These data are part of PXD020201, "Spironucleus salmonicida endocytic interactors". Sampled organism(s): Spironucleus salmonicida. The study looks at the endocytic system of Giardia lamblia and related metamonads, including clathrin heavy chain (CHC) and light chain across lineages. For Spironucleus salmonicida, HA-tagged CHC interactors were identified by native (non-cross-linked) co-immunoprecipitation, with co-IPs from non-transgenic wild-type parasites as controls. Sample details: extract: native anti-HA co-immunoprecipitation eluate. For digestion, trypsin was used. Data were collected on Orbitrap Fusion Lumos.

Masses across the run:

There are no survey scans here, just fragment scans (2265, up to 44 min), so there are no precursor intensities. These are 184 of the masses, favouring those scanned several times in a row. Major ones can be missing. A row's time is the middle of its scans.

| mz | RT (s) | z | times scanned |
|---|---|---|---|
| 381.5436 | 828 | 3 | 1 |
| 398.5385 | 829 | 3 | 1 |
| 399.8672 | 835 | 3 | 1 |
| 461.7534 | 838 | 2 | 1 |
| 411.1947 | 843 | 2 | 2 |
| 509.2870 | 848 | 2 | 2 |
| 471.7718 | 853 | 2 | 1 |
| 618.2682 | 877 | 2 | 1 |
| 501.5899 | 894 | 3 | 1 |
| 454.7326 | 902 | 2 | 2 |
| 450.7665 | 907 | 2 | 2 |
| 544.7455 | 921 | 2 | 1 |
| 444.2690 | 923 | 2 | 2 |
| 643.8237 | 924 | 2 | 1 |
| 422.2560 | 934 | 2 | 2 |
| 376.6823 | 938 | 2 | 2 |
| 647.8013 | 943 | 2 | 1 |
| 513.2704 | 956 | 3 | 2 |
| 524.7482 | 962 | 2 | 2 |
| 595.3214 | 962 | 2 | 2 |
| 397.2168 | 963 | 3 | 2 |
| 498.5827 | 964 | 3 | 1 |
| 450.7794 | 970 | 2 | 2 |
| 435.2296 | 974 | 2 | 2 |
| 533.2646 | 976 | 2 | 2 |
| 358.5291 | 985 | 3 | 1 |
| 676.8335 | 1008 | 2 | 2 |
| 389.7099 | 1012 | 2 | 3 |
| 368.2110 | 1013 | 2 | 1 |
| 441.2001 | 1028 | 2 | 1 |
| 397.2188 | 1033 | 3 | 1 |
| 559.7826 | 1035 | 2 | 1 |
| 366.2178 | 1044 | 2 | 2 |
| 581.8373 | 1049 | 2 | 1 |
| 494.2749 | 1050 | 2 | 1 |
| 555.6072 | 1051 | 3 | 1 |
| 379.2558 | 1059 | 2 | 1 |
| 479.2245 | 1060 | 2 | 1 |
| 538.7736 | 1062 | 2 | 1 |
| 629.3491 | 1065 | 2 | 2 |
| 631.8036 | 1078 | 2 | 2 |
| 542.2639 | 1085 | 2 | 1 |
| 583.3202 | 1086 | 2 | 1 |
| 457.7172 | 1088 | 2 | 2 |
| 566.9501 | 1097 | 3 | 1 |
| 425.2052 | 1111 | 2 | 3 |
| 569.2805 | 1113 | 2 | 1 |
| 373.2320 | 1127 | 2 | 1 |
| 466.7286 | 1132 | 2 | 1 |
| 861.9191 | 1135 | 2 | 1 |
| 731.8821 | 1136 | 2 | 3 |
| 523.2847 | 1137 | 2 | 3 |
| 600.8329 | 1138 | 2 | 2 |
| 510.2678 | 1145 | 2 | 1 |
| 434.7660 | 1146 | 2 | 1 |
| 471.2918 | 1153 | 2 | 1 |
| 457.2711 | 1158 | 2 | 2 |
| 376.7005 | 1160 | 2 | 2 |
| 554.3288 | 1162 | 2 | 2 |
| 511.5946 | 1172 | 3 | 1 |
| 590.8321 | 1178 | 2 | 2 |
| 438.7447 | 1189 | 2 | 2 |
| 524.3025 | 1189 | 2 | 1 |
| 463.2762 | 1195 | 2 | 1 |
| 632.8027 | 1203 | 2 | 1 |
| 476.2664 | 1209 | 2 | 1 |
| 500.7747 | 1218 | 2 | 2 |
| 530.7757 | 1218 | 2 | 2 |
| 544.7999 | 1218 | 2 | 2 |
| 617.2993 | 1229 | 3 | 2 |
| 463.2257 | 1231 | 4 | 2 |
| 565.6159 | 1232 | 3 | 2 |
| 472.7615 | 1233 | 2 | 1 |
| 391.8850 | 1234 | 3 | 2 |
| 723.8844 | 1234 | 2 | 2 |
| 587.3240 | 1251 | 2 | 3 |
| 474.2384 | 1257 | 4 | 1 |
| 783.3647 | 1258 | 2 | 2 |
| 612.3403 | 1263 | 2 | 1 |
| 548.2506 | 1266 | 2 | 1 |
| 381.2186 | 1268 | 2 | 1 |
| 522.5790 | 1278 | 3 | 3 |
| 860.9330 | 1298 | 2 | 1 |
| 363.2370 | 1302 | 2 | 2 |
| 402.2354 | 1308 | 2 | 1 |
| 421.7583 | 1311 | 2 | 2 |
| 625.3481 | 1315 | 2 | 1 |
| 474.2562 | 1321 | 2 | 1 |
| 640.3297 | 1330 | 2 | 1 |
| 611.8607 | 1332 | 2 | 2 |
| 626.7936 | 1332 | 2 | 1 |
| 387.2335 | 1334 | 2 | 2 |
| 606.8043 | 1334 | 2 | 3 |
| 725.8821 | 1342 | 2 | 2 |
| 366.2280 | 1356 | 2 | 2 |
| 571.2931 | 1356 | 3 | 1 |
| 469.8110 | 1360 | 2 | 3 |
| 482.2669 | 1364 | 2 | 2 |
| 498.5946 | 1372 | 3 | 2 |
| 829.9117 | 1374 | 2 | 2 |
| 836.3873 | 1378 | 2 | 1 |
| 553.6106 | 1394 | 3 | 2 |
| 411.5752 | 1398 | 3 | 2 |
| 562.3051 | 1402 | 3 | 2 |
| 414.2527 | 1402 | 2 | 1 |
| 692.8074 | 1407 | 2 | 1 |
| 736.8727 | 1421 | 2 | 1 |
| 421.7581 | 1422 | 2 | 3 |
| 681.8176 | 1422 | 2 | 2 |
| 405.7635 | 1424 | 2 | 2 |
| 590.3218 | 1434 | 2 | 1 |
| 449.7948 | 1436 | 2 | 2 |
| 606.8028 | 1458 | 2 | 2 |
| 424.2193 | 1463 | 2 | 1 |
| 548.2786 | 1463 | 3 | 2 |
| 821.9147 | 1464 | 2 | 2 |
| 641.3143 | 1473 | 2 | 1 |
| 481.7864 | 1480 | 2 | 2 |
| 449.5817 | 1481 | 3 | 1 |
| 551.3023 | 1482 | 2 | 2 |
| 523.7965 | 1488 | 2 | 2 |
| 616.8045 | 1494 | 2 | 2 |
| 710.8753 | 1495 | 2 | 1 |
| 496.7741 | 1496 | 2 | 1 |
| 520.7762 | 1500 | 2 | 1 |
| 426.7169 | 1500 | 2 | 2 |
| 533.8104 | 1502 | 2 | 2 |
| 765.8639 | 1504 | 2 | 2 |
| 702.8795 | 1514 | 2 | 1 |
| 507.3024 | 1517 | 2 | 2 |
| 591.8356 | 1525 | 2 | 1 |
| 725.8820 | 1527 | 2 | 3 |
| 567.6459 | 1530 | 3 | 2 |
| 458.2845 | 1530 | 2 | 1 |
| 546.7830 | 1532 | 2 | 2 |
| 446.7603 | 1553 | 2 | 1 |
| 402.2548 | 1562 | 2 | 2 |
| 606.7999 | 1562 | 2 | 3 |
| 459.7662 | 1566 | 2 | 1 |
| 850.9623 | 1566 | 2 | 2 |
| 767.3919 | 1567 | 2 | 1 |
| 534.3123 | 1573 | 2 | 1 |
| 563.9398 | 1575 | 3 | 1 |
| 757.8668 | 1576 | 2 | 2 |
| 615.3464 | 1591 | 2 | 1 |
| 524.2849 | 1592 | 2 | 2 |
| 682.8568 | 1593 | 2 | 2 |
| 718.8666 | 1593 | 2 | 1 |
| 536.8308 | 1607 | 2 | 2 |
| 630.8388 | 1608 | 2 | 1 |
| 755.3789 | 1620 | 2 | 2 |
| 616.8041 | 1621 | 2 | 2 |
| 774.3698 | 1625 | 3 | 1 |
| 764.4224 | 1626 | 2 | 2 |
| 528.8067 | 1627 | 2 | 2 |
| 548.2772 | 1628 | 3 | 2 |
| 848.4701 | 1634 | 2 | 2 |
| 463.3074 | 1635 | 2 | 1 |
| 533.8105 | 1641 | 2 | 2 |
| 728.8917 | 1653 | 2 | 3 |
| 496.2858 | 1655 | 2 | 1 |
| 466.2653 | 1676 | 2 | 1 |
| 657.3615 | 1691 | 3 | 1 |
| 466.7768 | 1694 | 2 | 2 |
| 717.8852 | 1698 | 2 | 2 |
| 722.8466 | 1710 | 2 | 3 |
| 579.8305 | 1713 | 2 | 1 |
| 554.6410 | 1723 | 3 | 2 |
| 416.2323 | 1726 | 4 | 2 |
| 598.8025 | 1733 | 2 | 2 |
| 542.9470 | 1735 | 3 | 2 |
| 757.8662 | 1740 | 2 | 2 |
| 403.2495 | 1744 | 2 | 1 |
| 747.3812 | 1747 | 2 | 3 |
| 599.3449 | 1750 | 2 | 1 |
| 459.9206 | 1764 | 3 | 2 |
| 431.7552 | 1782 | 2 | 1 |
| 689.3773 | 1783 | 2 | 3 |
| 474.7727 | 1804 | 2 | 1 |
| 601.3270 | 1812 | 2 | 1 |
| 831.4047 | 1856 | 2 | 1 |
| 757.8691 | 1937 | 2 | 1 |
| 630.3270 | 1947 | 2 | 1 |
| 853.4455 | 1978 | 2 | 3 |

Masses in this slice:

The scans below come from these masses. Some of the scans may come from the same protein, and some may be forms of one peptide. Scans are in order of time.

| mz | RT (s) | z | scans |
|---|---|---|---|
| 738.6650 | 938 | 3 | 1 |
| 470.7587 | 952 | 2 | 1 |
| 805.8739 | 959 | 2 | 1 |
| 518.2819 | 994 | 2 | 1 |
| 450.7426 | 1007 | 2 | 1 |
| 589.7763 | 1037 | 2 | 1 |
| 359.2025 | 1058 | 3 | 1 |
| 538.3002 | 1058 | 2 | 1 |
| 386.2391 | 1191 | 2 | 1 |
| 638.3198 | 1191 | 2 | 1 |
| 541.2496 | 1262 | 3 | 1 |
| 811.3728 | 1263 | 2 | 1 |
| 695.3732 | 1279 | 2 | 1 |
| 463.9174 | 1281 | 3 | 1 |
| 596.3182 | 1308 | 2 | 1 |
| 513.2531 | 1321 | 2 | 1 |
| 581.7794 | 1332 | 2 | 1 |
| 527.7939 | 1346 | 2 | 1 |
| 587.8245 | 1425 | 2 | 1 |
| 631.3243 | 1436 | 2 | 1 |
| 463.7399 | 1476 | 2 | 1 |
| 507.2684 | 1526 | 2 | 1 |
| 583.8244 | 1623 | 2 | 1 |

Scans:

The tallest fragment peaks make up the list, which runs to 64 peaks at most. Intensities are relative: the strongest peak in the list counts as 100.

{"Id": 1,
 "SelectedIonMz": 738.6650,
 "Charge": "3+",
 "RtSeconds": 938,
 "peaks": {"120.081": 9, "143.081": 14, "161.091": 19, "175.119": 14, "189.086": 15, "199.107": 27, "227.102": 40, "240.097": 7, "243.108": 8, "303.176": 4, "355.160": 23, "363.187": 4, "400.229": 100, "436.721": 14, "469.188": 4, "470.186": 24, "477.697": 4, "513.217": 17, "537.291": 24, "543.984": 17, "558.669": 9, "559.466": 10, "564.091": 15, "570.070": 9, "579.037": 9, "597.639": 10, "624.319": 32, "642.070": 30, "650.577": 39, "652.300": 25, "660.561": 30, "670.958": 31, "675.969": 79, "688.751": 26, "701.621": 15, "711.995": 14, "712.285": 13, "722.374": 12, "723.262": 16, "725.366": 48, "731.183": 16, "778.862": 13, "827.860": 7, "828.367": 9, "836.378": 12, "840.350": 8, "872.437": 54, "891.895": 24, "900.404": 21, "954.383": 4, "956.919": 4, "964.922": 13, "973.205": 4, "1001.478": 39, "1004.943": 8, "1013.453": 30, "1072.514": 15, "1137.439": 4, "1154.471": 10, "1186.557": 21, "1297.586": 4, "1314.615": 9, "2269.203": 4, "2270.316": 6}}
Peptide call: STPEQDNQQNAEFTSHPQR [high, 99%]
Source protein: Outer-arm dynein gamma (SS50377_25678, A0A9P8RWI0)
Ions assigned: 400.229 y3, 675.969 y17³⁺, 872.437 y7, 725.366 y6, 227.102 internal-PE, 1001.478 y8, 624.319 y5, 1013.453 y17²⁺, 199.107 internal-TP, 891.895 y15-NH3²⁺, 470.186 internal-PEQD, 537.291 y4, 355.160 internal-PEQ, 900.404 y15²⁺, 1186.557 y10, 161.091 a2, 189.086 b2, 1072.514 y9, 436.721 y7²⁺, 175.119 y1, 778.862 y13²⁺, 712.285 internal-PEQDNQ, 964.922 y16²⁺, 836.378 y14²⁺, 120.081 F immonium, 1314.615 y11, 828.367 y14-NH3²⁺ isotope, 1004.943 y17-NH3²⁺, 243.108 internal-NQ, 827.860 y14-NH3²⁺, 363.187 y6²⁺, 303.176 y2, 1297.586 y11-NH3

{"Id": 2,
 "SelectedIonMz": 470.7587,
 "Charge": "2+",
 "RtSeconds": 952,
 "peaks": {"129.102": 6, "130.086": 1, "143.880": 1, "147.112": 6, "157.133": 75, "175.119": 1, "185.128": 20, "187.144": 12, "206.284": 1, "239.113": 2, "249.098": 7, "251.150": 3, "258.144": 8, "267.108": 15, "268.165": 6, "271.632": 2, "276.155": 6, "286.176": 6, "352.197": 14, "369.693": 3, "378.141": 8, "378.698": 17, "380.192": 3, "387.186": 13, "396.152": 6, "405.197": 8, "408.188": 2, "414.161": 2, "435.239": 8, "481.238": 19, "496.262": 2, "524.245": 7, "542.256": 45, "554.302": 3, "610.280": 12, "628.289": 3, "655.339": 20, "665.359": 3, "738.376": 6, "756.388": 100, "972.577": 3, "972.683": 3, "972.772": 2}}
Peptide call: AITLHEEK [high, 99%]
Source protein: Outer-arm dynein gamma (SS50377_25678, A0A9P8RWI0)
Ions assigned: 756.388 y6, 157.133 a2, 542.256 y4, 655.339 y5, 185.128 b2, 481.238 internal-TLHE, 378.698 y6²⁺, 267.108 internal-HE, 352.197 internal-TLH, 387.186 y3-H2O, 405.197 y3, 258.144 y2-H2O, 378.141 internal-HEE-H2O, 435.239 y7²⁺, 524.245 y4-H2O, 249.098 internal-HE-H2O, 129.102 y1-H2O, 286.176 b3, 738.376 y6-H2O, 147.112 y1, 396.152 internal-HEE, 268.165 b3-H2O, 276.155 y2, 380.192 internal-LHE, 665.359 b6, 251.150 internal-LH, 369.693 y6-H2O²⁺, 271.632 y4²⁺, 239.113 internal-HE-CO, 130.086 y1-NH3

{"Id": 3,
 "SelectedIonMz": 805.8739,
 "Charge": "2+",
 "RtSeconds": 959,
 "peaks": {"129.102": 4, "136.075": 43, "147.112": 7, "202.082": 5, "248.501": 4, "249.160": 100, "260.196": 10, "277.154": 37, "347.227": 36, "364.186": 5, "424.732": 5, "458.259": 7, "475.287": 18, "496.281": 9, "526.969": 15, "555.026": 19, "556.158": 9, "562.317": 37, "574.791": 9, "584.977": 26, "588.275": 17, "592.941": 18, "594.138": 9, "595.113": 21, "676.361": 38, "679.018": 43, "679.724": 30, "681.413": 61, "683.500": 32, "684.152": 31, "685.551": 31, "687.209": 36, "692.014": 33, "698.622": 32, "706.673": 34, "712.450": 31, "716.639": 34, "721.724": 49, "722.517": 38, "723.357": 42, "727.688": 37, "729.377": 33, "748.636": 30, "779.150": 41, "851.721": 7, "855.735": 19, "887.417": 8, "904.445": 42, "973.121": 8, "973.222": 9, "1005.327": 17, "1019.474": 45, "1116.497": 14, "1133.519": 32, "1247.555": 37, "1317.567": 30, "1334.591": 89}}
Peptide call: YLSNNDNNNSQSLK [high, 99%]
Source protein: Outer-arm dynein gamma (SS50377_25678, A0A9P8RWI0)
Ions assigned: 249.160 a2, 1334.591 y12, 1019.474 y9, 136.075 Y immonium, 904.445 y8, 676.361 y6, 277.154 b2, 1247.555 y11, 562.317 y5, 347.227 y3, 1133.519 y10, 1317.567 y12-NH3, 475.287 y4, 1116.497 y10-NH3, 260.196 y2, 887.417 y8-NH3, 458.259 y4-NH3, 147.112 y1, 364.186 b3, 202.082 internal-SN, 129.102 y1-H2O

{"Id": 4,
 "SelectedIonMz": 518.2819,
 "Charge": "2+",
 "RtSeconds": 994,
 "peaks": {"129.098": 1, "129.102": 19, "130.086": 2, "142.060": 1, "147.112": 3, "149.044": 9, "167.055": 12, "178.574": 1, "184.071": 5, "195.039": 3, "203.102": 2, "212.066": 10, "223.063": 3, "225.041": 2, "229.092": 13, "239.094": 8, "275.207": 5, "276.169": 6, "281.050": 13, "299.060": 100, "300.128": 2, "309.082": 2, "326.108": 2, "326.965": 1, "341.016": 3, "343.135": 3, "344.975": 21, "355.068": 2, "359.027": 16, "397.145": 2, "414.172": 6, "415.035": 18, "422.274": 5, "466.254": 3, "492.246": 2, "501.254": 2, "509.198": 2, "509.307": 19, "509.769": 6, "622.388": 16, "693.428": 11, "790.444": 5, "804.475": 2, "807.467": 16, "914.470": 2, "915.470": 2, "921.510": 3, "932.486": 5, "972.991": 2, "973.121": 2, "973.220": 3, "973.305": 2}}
Peptide call: NNNAISFKK [high, 99%]
Source protein: Outer-arm dynein gamma (SS50377_25678, A0A9P8RWI0)
Ions assigned: 129.102 y1-H2O, 509.307 y4, 807.467 y7, 622.388 y5, 229.092 b2, 693.428 y6, 212.066 b2-NH3, 509.769 prec-NH3²⁺, 414.172 b4, 275.207 y2, 790.444 y7-NH3, 422.274 y3, 147.112 y1, 921.510 y8, 343.135 b3, 326.108 b3-NH3, 130.086 y1-NH3, 397.145 b4-NH3, 300.128 internal-NNA

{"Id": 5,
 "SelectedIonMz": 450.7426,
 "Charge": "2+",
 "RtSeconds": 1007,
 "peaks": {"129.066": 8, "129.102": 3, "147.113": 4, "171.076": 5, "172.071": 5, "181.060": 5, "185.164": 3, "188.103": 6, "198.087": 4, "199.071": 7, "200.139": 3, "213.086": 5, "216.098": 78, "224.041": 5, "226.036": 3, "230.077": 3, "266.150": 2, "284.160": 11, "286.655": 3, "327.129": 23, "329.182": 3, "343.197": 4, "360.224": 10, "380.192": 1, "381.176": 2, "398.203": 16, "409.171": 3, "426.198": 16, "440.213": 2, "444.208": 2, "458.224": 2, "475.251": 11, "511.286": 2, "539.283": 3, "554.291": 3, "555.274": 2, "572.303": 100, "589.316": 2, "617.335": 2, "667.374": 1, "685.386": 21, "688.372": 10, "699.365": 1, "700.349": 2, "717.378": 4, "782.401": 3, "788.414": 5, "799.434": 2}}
Peptide call: TNIPDNVK [high, 99%]
Source protein: Outer-arm dynein gamma (SS50377_25678, A0A9P8RWI0)
Ions assigned: 572.303 y5, 216.098 b2, 327.129 internal-PDN, 685.386 y6, 426.198 internal-PDNV, 475.251 y4, 360.224 y3, 199.071 b2-NH3, 188.103 a2, 213.086 internal-PD, 147.113 y1, 343.197 y6²⁺, 198.087 b2-H2O, 286.655 y5²⁺, 782.401 y7-NH3, 129.102 y1-H2O, 230.077 internal-DN, 554.291 y5-H2O, 329.182 b3, 440.213 internal-NIPD, 555.274 y5-NH3, 799.434 y7, 458.224 y4-NH3, 667.374 y6-H2O

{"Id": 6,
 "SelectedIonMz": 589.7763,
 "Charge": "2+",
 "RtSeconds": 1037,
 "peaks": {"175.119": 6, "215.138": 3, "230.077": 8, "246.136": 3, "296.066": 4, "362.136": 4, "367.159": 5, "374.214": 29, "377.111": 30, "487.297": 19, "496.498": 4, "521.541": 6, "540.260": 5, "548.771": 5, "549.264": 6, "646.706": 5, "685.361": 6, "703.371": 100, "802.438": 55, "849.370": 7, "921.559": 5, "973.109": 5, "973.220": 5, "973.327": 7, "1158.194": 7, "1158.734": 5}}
Peptide call: DNM(ox)VDTIAQR [high, 99%]
Source protein: Outer-arm dynein gamma (SS50377_25678, A0A9P8RWI0)
Ions assigned: 703.371 y6, 802.438 y7, 377.111 b3, 374.214 y3, 487.297 y4, 230.077 b2, 175.119 y1, 685.361 y6-H2O, 362.136 internal-M(ox)VD, 215.138 internal-TI

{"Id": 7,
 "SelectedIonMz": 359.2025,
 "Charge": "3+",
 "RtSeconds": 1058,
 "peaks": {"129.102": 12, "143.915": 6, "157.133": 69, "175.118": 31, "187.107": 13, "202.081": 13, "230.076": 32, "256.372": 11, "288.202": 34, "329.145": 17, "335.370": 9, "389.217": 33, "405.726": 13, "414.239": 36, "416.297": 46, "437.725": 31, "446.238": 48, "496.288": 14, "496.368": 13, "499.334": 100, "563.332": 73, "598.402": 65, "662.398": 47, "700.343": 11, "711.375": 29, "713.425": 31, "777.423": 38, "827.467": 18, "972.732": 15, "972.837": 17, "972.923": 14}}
Peptide call: AINDVM(ox)KLR [high, 99%]
Source protein: Outer-arm dynein gamma (SS50377_25678, A0A9P8RWI0)
Ions assigned: 499.334 y4-CH4SO, 563.332 y4, 157.133 a2, 598.402 y5-CH4SO, 446.238 y7²⁺, 662.398 y5, 416.297 y3, 777.423 y6, 414.239 y7-CH4SO²⁺, 288.202 y2, 389.217 y6²⁺, 230.076 internal-ND, 175.118 y1, 437.725 y7-NH3²⁺, 713.425 y6-CH4SO, 827.467 y7-CH4SO, 329.145 internal-NDV, 202.081 internal-ND-CO

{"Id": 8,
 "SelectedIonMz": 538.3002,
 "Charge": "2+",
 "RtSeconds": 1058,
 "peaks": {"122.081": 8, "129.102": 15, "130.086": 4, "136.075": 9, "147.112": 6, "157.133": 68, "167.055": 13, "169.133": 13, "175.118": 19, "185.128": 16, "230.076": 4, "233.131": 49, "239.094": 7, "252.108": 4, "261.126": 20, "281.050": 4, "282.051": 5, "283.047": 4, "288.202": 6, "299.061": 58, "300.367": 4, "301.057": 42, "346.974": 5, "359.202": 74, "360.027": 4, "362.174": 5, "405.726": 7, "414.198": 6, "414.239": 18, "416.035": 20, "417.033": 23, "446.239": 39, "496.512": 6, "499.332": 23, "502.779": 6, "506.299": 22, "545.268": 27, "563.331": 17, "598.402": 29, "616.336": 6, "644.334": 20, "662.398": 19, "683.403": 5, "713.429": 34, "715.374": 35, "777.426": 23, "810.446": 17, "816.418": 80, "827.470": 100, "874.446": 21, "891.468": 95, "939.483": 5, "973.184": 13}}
Same neutral mass as scan 7, at another charge and at about the same time. Recurring here: that scan's y1, y2, y4, y5, y6 and y7²⁺.
Peptide call: AINDVM(ox)KLR [high, 99%]
Source protein: Outer-arm dynein gamma (SS50377_25678, A0A9P8RWI0)
Ions assigned: 827.470 y7-CH4SO, 891.468 y7, 157.133 a2, 446.239 y7²⁺, 713.429 y6-CH4SO, 598.402 y5-CH4SO, 499.332 y4-CH4SO, 777.426 y6, 506.299 prec-CH4SO²⁺, 874.446 y7-NH3, 662.398 y5, 175.118 y1, 414.239 y7-CH4SO²⁺, 563.331 y4, 185.128 b2, 414.198 b4, 288.202 y2, 502.779 y8²⁺
Further peaks fit a co-eluting peptide: M(ox)ITAVADPSR (2+, m/z 538.77): 261.126 b2, 359.202 y3, 362.174 b3, 545.268 y5, 644.334 y6, 715.374 y7, 816.418 y8

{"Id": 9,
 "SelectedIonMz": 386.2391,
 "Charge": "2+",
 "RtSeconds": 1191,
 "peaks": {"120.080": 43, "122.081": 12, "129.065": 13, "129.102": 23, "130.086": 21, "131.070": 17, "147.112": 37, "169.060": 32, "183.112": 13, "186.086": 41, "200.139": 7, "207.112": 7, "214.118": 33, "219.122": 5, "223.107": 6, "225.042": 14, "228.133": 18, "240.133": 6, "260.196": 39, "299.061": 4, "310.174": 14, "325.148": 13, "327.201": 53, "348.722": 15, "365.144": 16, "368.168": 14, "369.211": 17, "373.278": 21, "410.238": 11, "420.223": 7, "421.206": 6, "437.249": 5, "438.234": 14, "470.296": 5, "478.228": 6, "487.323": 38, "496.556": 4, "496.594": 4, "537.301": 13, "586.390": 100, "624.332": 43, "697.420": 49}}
Peptide call: GQVNLIK [fairly high, 95%]
Source protein: Outer-arm dynein gamma (SS50377_25678, A0A9P8RWI0)
Ions assigned: 586.390 y5, 327.201 internal-VNL, 697.420 y6-NH3, 186.086 b2, 260.196 y2, 487.323 y4, 147.112 y1, 214.118 internal-VN, 169.060 b2-NH3, 129.102 y1-H2O, 130.086 y1-NH3, 373.278 y3, 228.133 internal-QV, 200.139 internal-QV-CO, 470.296 y4-NH3

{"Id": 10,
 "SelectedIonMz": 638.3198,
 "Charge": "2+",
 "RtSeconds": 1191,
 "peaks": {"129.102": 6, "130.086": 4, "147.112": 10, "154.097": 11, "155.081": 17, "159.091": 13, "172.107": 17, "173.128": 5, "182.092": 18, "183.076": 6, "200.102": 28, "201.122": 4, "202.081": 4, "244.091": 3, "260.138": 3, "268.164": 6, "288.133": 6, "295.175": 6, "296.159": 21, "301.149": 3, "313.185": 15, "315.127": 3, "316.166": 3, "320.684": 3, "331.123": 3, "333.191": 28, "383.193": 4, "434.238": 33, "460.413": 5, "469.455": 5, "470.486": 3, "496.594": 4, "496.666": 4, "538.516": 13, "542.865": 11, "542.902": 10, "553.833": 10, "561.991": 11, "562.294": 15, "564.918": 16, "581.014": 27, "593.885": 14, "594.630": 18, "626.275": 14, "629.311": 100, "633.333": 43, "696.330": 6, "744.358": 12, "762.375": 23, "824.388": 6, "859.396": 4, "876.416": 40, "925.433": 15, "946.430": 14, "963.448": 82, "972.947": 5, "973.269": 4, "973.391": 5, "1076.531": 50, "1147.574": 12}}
Peptide call: QALSNEAQTWK [high, 99%]
Source protein: Outer-arm dynein gamma (SS50377_25678, A0A9P8RWI0)
Ions assigned: 629.311 prec-H2O²⁺, 963.448 y8, 1076.531 y9, 633.333 y5, 876.416 y7, 434.238 y3, 333.191 y2, 200.102 b2, 762.375 y6, 296.159 b3-NH3, 182.092 b2-H2O, 172.107 a2, 562.294 y4, 925.433 b9-H2O, 313.185 b3, 626.275 b6-NH3, 946.430 y8-NH3, 159.091 W immonium, 1147.574 y10, 744.358 y6-H2O, 147.112 y1, 295.175 b3-H2O, 696.330 b7-H2O, 183.076 b2-NH3, 288.133 internal-TW, 129.102 y1-H2O, 824.388 b8-H2O, 173.128 internal-LS-CO, 202.081 internal-SN, 859.396 y7-NH3, 130.086 y1-NH3, 201.122 internal-LS, 383.193 b4-NH3, 331.123 internal-SNE, 260.138 internal-TW-CO, 316.166 y2-NH3, 315.127 internal-NEA, 301.149 internal-AQT, 244.091 internal-NE

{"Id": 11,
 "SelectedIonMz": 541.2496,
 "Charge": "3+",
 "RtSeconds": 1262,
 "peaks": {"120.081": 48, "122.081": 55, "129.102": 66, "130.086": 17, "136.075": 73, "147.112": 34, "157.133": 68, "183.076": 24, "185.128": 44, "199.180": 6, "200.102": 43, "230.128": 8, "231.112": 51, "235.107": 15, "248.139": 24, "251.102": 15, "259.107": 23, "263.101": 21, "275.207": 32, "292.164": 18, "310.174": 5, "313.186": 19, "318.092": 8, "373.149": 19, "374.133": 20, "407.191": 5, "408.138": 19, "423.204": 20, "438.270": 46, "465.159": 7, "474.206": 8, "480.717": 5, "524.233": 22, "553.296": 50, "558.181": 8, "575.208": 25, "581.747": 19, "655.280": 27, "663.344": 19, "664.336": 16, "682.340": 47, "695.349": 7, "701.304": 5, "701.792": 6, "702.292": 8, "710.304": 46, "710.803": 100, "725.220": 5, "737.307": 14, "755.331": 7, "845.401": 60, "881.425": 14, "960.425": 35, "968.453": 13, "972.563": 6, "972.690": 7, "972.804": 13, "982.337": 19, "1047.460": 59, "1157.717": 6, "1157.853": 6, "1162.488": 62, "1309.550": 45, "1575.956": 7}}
Peptide call: LAQFDSDYEDYKK [high, 99%]
Source protein: Outer-arm dynein gamma (SS50377_25678, A0A9P8RWI0)
Ions assigned: 710.803 y11-NH3²⁺, 136.075 Y immonium, 157.133 a2, 129.102 y1-H2O, 1162.488 y9, 845.401 y6, 1047.460 y8, 553.296 y4, 120.081 F immonium, 682.340 y5, 710.304 y11-H2O²⁺, 438.270 y3, 1309.550 y10, 185.128 b2, 200.102 internal-AQ, 960.425 y7, 147.112 y1, 275.207 y2, 655.280 y10²⁺, 524.233 y8²⁺, 263.101 internal-FD, 423.204 y6²⁺, 313.186 b3, 581.747 y9²⁺, 408.138 internal-DYE, 292.164 internal-YK, 130.086 y1-NH3, 235.107 internal-FD-CO, 318.092 internal-DSD, 465.159 internal-FDSD, 407.191 internal-DYK, 480.717 y7²⁺

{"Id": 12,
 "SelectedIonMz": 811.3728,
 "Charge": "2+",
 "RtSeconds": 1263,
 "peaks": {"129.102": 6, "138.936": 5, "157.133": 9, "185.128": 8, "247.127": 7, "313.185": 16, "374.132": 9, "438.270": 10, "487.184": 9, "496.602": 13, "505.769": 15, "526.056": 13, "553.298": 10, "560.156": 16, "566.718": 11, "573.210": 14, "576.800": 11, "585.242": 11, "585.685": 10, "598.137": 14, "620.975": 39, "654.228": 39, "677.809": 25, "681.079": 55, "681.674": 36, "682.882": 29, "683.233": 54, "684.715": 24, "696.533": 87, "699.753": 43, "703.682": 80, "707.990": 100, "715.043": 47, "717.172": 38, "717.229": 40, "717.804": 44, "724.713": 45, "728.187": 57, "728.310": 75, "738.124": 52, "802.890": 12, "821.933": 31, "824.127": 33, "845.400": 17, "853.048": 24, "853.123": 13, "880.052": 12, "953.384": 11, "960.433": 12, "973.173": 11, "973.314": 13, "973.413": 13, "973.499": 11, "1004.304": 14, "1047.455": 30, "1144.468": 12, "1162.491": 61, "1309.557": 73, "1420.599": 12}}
The same neutral mass as scan 11, in a different charge state and at about the same time. The peaks in common include that scan's b3, y3, y4, y6, y7, y8, y9 and y10.
Peptide call: LAQFDSDYEDYKK [high, 99%]
Source protein: Outer-arm dynein gamma (SS50377_25678, A0A9P8RWI0)
Ions assigned: 1309.557 y10, 1162.491 y9, 1047.455 y8, 845.400 y6, 313.185 b3, 1420.599 y11-NH3, 1144.468 y9-H2O, 960.433 y7, 553.298 y4, 438.270 y3, 157.133 a2, 185.128 b2, 129.102 y1-H2O

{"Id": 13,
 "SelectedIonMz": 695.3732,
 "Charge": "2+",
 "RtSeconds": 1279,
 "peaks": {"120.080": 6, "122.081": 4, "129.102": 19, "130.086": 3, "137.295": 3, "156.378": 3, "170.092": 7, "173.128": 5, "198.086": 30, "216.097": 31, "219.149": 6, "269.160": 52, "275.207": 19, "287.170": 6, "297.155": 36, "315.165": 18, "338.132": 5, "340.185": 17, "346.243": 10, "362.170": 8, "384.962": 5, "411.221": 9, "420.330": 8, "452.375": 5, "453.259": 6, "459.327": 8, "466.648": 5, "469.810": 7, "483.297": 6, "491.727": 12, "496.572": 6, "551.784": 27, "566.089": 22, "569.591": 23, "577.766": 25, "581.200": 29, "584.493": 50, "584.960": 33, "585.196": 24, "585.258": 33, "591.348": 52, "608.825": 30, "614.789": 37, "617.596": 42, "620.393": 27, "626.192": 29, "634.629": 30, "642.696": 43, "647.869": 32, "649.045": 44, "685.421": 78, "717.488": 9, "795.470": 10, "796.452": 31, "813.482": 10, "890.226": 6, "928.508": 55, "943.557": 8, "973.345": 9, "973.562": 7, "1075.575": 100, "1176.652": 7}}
Peptide call: GGTVFDQPELAKK [high, 99%]
Source protein: Outer-arm dynein gamma (SS50377_25678, A0A9P8RWI0)
Ions assigned: 1075.575 y9, 685.421 y6, 928.508 y8, 297.155 b4-H2O, 216.097 b3, 796.452 y7-NH3, 198.086 b3-H2O, 275.207 y2, 129.102 y1-H2O, 315.165 b4, 340.185 internal-PEL, 346.243 y3, 813.482 y7, 795.470 y7-H2O, 411.221 internal-PELA, 362.170 internal-VFD, 459.327 y4, 120.080 F immonium, 287.170 a4, 130.086 y1-NH3

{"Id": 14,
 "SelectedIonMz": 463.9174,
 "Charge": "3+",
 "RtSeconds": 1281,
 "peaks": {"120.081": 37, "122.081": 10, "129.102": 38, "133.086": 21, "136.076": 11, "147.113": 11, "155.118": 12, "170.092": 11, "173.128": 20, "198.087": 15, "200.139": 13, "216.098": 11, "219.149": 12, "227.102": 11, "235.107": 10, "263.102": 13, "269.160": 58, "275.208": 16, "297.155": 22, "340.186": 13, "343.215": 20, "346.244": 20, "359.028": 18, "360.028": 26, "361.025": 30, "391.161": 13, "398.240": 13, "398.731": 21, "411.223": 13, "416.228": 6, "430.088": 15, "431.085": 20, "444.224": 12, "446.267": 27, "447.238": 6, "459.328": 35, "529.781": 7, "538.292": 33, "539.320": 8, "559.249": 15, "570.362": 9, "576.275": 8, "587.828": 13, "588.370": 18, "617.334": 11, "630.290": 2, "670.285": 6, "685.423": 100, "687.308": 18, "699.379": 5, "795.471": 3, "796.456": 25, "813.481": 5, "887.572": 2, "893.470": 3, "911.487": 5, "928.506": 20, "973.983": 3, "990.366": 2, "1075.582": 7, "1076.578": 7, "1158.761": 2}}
Same neutral mass as scan 13, at another charge and at about the same time. The peaks in common include scan 13's b3, y2, y3, y4, y6, y7, y8 and y9.
Peptide call: GGTVFDQPELAKK [high, 99%]
Source protein: Outer-arm dynein gamma (SS50377_25678, A0A9P8RWI0)
Ions assigned: 685.423 y6, 129.102 y1-H2O, 120.081 F immonium, 459.328 y4, 538.292 y9²⁺, 796.456 y7-NH3, 297.155 b4-H2O, 398.731 y7-NH3²⁺, 343.215 y6²⁺, 928.506 y8, 346.244 y3, 687.308 b7-H2O, 588.370 y5, 275.208 y2, 198.087 b3-H2O, 559.249 b6-H2O, 200.139 internal-AK, 411.223 internal-PELA, 398.240 y7-H2O²⁺, 263.102 internal-FD, 391.161 internal-FDQ, 340.186 internal-PEL, 587.828 y10²⁺, 444.224 b5-H2O, 147.113 y1, 227.102 internal-PE, 216.098 b3, 235.107 internal-FD-CO, 570.362 y5-H2O, 539.320 internal-PELAK, 529.781 y9-NH3²⁺, 1076.578 y9 isotope, 1075.582 y9, 911.487 y8-NH3, 813.481 y7, 795.471 y7-H2O

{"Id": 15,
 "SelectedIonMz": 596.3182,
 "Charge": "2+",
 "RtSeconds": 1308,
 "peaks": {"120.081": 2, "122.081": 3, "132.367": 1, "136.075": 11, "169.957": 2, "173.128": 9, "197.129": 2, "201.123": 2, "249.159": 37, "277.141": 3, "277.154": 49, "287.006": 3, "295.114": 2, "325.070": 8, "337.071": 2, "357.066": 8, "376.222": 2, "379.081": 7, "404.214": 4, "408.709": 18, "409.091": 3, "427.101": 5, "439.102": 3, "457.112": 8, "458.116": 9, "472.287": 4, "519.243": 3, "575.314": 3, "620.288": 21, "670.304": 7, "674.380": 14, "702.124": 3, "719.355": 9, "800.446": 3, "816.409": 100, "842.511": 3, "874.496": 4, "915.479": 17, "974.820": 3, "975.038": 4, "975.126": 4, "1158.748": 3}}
Peptide call: IYVPVTDEQK [high, 99%]
Source protein: Outer-arm dynein gamma (SS50377_25678, A0A9P8RWI0)
Ions assigned: 816.409 y7, 277.154 b2, 249.159 a2, 620.288 y5, 408.709 y7²⁺, 915.479 y8, 136.075 Y immonium, 173.128 internal-VT-CO, 719.355 y6, 670.304 internal-PVTDEQ, 404.214 y3, 519.243 y4, 376.222 b3, 197.129 internal-VP, 201.123 internal-VT

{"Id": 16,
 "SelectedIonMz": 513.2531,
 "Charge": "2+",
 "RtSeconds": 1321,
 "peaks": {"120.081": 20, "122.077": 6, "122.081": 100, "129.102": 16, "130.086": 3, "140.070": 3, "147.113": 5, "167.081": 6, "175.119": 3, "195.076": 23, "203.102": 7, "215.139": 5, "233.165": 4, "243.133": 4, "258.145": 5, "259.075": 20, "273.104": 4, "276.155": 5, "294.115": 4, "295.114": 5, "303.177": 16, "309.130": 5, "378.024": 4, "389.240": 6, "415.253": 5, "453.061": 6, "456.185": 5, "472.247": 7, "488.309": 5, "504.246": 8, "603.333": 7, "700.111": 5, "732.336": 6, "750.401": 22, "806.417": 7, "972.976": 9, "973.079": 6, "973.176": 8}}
Peptide call: QM(ox)FDVIEK [high, 99%]
Source protein: Outer-arm dynein gamma (SS50377_25678, A0A9P8RWI0)
Ions assigned: 750.401 y6, 259.075 b2-NH3, 120.081 F immonium, 129.102 y1-H2O, 504.246 prec-H2O²⁺, 603.333 y5, 389.240 y3, 732.336 b6-H2O, 488.309 y4, 147.113 y1, 276.155 y2, 258.145 y2-H2O, 130.086 y1-NH3

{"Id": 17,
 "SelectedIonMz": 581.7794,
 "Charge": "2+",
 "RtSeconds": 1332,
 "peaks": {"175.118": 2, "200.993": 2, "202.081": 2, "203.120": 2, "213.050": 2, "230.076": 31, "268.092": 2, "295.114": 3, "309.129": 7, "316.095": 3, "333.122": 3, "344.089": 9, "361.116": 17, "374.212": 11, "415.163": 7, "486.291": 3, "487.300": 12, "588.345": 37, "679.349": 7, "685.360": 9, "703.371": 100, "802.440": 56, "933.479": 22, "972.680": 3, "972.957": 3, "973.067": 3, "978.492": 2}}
Compared with scan 6, the neutral mass is about 15.99 Da lighter. Shared peaks include scan 6's b2, y1, y3, y4, y6 and y7. Moved by the same mass: that scan's b3 to 361.116.
Peptide call: DNMVDTIAQR [high, 99%]
Source protein: Outer-arm dynein gamma (SS50377_25678, A0A9P8RWI0)
Ions assigned: 703.371 y6, 802.440 y7, 588.345 y5, 230.076 b2, 933.479 y8, 361.116 b3, 487.300 y4, 374.212 y3, 344.089 b3-NH3, 685.360 y6-H2O, 333.122 a3, 202.081 a2, 175.118 y1, 213.050 b2-NH3

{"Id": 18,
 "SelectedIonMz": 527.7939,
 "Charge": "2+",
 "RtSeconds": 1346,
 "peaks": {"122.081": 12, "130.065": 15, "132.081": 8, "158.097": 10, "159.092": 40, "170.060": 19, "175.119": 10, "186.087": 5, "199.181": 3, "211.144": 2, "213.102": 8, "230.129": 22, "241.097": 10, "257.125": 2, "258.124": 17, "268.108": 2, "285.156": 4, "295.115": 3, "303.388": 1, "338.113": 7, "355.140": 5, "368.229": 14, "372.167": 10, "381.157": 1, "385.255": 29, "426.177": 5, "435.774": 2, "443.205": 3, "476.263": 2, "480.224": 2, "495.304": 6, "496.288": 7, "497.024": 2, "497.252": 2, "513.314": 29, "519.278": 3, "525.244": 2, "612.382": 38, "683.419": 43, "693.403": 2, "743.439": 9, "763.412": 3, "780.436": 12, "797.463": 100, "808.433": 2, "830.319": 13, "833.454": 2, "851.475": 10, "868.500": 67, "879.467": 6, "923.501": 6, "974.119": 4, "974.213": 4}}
Peptide call: WANAVQPIR [high, 99%]
Source protein: Outer-arm dynein gamma (SS50377_25678, A0A9P8RWI0)
Ions assigned: 797.463 y7, 868.500 y8, 683.419 y6, 159.092 W immonium, 612.382 y5, 385.255 y3, 513.314 y4, 230.129 a2, 258.124 b2, 368.229 y3-NH3, 780.436 y7-NH3, 175.119 y1, 851.475 y8-NH3, 372.167 b3, 496.288 y4-NH3, 495.304 y4-H2O, 355.140 b3-NH3, 426.177 b4-NH3, 186.087 internal-AN, 285.156 internal-NAV, 443.205 b4, 519.278 prec-NH3²⁺, 525.244 b5-NH3, 257.125 internal-ANA, 211.144 internal-PI

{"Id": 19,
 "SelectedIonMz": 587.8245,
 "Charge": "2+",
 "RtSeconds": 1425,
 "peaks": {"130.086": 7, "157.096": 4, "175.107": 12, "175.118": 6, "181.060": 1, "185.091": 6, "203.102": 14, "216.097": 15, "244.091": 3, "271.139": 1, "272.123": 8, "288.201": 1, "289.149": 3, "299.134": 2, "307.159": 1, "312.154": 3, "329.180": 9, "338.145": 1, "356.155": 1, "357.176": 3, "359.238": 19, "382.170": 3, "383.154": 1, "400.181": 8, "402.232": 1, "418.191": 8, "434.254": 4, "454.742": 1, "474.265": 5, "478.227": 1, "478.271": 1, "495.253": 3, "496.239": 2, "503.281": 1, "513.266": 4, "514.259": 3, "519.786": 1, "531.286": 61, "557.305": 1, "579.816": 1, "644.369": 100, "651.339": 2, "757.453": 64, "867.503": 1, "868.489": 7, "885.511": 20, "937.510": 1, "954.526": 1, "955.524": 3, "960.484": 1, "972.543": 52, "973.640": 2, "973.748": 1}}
Peptide call: TTSQIIGDAIR [high, 99%]
Source protein: Outer-arm dynein gamma (SS50377_25678, A0A9P8RWI0)
Ions assigned: 757.453 y7, 972.543 y9, 885.511 y8, 359.238 y3, 216.097 internal-SQ, 203.102 b2, 175.107 a2, 329.180 internal-SQI, 400.181 b4-H2O, 418.191 b4, 272.123 b3-H2O, 868.489 y8-NH3, 185.091 b2-H2O, 175.118 y1, 474.265 y4, 434.254 y8-H2O²⁺, 513.266 b5-H2O, 955.524 y9-NH3, 357.176 internal-IGDA, 244.091 internal-GDA, 288.201 y2, 867.503 y8-H2O, 954.526 y9-H2O

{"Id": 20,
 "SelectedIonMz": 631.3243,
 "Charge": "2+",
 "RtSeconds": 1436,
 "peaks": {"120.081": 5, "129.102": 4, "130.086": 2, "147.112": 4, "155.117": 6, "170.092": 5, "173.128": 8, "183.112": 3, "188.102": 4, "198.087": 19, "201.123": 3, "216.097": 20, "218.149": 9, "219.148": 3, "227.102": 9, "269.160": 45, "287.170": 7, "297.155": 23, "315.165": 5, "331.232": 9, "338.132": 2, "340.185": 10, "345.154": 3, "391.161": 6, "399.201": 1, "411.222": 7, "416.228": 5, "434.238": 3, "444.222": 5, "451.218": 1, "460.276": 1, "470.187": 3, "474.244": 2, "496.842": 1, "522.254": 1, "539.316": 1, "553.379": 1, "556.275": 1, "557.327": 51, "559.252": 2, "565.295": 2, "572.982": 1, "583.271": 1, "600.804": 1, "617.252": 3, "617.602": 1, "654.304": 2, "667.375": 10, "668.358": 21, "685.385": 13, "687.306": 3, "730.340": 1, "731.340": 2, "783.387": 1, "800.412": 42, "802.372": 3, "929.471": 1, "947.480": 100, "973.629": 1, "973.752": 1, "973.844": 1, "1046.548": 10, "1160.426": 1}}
Relative to scan 14, this peptide measures about 128.10 Da lighter. Recurring here: that scan's b3 and y1. Moved by the same mass: that scan's y3 to 218.149 (y2 here), y4 to 331.232 (y3 here), y5 to 460.276 (y4 here), y6 to 557.327 (y5 here), y7 to 685.385 (y6 here).
Peptide call: GGTVFDQPELAK [high, 99%]
Source protein: Outer-arm dynein gamma (SS50377_25678, A0A9P8RWI0)
Ions assigned: 947.480 y8, 557.327 y5, 800.412 y7, 297.155 b4-H2O, 668.358 y6-NH3, 216.097 b3, 198.087 b3-H2O, 685.385 y6, 1046.548 y9, 340.185 internal-PEL, 667.375 y6-H2O, 331.232 y3, 227.102 internal-PE, 218.149 y2, 287.170 a4, 411.222 internal-PELA, 391.161 internal-FDQ, 444.222 b5-H2O, 315.165 b4, 120.081 F immonium, 188.102 a3, 129.102 y1-H2O, 147.112 y1, 201.123 y2-NH3, 470.187 internal-DQPE, 802.372 b8, 687.306 b7-H2O, 559.252 b6-H2O, 130.086 y1-NH3, 565.295 y10-H2O²⁺, 474.244 y8²⁺, 929.471 y8-H2O, 539.316 y5-H2O, 460.276 y4, 783.387 y7-NH3

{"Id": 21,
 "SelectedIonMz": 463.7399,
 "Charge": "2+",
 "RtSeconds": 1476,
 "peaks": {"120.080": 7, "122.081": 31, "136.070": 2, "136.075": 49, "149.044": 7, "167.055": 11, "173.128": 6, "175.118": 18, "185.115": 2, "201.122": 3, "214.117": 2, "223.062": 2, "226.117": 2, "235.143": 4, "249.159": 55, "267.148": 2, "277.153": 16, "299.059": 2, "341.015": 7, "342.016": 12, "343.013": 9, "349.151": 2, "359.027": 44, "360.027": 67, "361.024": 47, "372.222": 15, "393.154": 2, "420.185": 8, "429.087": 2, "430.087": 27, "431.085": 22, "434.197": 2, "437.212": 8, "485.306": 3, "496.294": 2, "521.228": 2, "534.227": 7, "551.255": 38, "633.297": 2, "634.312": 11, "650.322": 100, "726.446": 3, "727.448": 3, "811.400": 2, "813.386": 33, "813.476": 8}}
Peptide call: LYVNFDR [high, 99%]
Source protein: Outer-arm dynein gamma (SS50377_25678, A0A9P8RWI0)
Ions assigned: 650.322 y5, 249.159 a2, 136.075 Y immonium, 551.255 y4, 813.386 y6, 175.118 y1, 277.153 b2, 437.212 y3, 420.185 y3-NH3, 534.227 y4-NH3, 120.080 F immonium, 633.297 y5-NH3, 214.117 internal-VN

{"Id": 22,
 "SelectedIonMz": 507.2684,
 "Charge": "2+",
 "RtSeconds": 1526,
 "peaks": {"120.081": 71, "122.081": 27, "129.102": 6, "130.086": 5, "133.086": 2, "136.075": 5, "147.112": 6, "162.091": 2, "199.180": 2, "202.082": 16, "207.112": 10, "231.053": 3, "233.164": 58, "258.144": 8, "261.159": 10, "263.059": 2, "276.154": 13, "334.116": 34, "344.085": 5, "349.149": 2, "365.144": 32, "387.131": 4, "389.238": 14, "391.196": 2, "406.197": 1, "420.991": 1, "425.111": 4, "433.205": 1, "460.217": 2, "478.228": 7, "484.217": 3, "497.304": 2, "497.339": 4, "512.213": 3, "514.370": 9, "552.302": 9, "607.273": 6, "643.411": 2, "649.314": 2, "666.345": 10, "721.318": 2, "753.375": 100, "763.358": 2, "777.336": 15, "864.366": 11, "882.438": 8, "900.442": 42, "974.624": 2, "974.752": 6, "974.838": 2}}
Peptide call: LFSNYLEK [low, 50%] / IFSNYLEK [low, 50%]
I/L variants: identical fragment masses.
Source protein: Outer-arm dynein gamma (SS50377_25678, A0A9P8RWI0)
Ions assigned (best match): 753.375 y6, 120.081 F immonium, 233.164 a2, 900.442 y7, 365.144 internal-SNY, 202.082 internal-SN, 389.238 y3, 276.154 y2, 261.159 b2, 666.345 y5, 552.302 y4, 258.144 y2-H2O, 882.438 y7-H2O, 478.228 internal-SNYL, 147.112 y1, 129.102 y1-H2O, 136.075 Y immonium, 130.086 y1-NH3, 512.213 internal-FSNY, 391.196 internal-NYL, 649.314 y5-NH3, 349.149 internal-FSN, 406.197 internal-YLE

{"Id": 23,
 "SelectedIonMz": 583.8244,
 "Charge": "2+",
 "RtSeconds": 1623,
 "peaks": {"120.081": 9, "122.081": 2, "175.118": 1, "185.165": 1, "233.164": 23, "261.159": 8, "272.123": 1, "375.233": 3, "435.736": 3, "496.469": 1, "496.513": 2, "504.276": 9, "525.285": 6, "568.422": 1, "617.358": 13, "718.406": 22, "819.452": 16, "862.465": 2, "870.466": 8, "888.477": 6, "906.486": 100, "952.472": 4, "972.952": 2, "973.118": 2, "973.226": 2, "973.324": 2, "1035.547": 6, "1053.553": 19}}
Peptide call: IFSTTIESLR [high, 99%]
Source protein: Outer-arm dynein gamma (SS50377_25678, A0A9P8RWI0)
Ions assigned: 906.486 y8, 233.164 a2, 718.406 y6, 1053.553 y9, 819.452 y7, 617.358 y5, 120.081 F immonium, 504.276 y4, 261.159 b2, 1035.547 y9-H2O, 888.477 y8-H2O, 375.233 y3, 175.118 y1

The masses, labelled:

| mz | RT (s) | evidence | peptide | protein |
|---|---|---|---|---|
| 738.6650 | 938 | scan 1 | STPEQDNQQNAEFTSHPQR | Outer-arm dynein gamma (A0A9P8RWI0) |
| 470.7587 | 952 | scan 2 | AITLHEEK | Outer-arm dynein gamma (A0A9P8RWI0) |
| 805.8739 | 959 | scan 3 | YLSNNDNNNSQSLK | Outer-arm dynein gamma (A0A9P8RWI0) |
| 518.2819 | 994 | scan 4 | NNNAISFKK | Outer-arm dynein gamma (A0A9P8RWI0) |
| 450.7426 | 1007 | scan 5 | TNIPDNVK | Outer-arm dynein gamma (A0A9P8RWI0) |
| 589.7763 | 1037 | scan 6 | DNM(ox)VDTIAQR | Outer-arm dynein gamma (A0A9P8RWI0) |
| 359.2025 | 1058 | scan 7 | AINDVM(ox)KLR | Outer-arm dynein gamma (A0A9P8RWI0) |
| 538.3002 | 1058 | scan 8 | AINDVM(ox)KLR | Outer-arm dynein gamma (A0A9P8RWI0) |
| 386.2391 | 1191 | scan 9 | GQVNLIK | Outer-arm dynein gamma (A0A9P8RWI0) |
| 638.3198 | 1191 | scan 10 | QALSNEAQTWK | Outer-arm dynein gamma (A0A9P8RWI0) |
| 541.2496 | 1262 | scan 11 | LAQFDSDYEDYKK | Outer-arm dynein gamma (A0A9P8RWI0) |
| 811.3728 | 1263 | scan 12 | LAQFDSDYEDYKK | Outer-arm dynein gamma (A0A9P8RWI0) |
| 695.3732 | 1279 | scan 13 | GGTVFDQPELAKK | Outer-arm dynein gamma (A0A9P8RWI0) |
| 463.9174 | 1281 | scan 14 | GGTVFDQPELAKK | Outer-arm dynein gamma (A0A9P8RWI0) |
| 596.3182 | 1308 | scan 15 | IYVPVTDEQK | Outer-arm dynein gamma (A0A9P8RWI0) |
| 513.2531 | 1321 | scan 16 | QM(ox)FDVIEK | Outer-arm dynein gamma (A0A9P8RWI0) |
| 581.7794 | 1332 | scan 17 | DNMVDTIAQR | Outer-arm dynein gamma (A0A9P8RWI0) |
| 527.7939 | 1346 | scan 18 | WANAVQPIR | Outer-arm dynein gamma (A0A9P8RWI0) |
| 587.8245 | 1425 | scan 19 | TTSQIIGDAIR | Outer-arm dynein gamma (A0A9P8RWI0) |
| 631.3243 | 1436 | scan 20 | GGTVFDQPELAK | Outer-arm dynein gamma (A0A9P8RWI0) |
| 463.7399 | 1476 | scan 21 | LYVNFDR | Outer-arm dynein gamma (A0A9P8RWI0) |
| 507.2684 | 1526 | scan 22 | LFSNYLEK (I or L uncertain) | Outer-arm dynein gamma (A0A9P8RWI0) |
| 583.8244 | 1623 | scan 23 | IFSTTIESLR | Outer-arm dynein gamma (A0A9P8RWI0) |

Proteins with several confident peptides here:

- Scans 1, 2, 3, 4, 5, 6, 7, 8, 9, 10, 11, 12, 13, 14, 15, 16, 17, 18, 19, 20, 21, 22 and 23: 19 peptides of Outer-arm dynein gamma (SS50377_25678, A0A9P8RWI0). These scans cover residues 476-488, 600-609, 655-664, 674-682, 699-705, 722-737, 801-807, 812-820, 851-899, 937-950, 976-986, 1102-1111, 1201-1208 and 1276-1286 of its 4861 residues.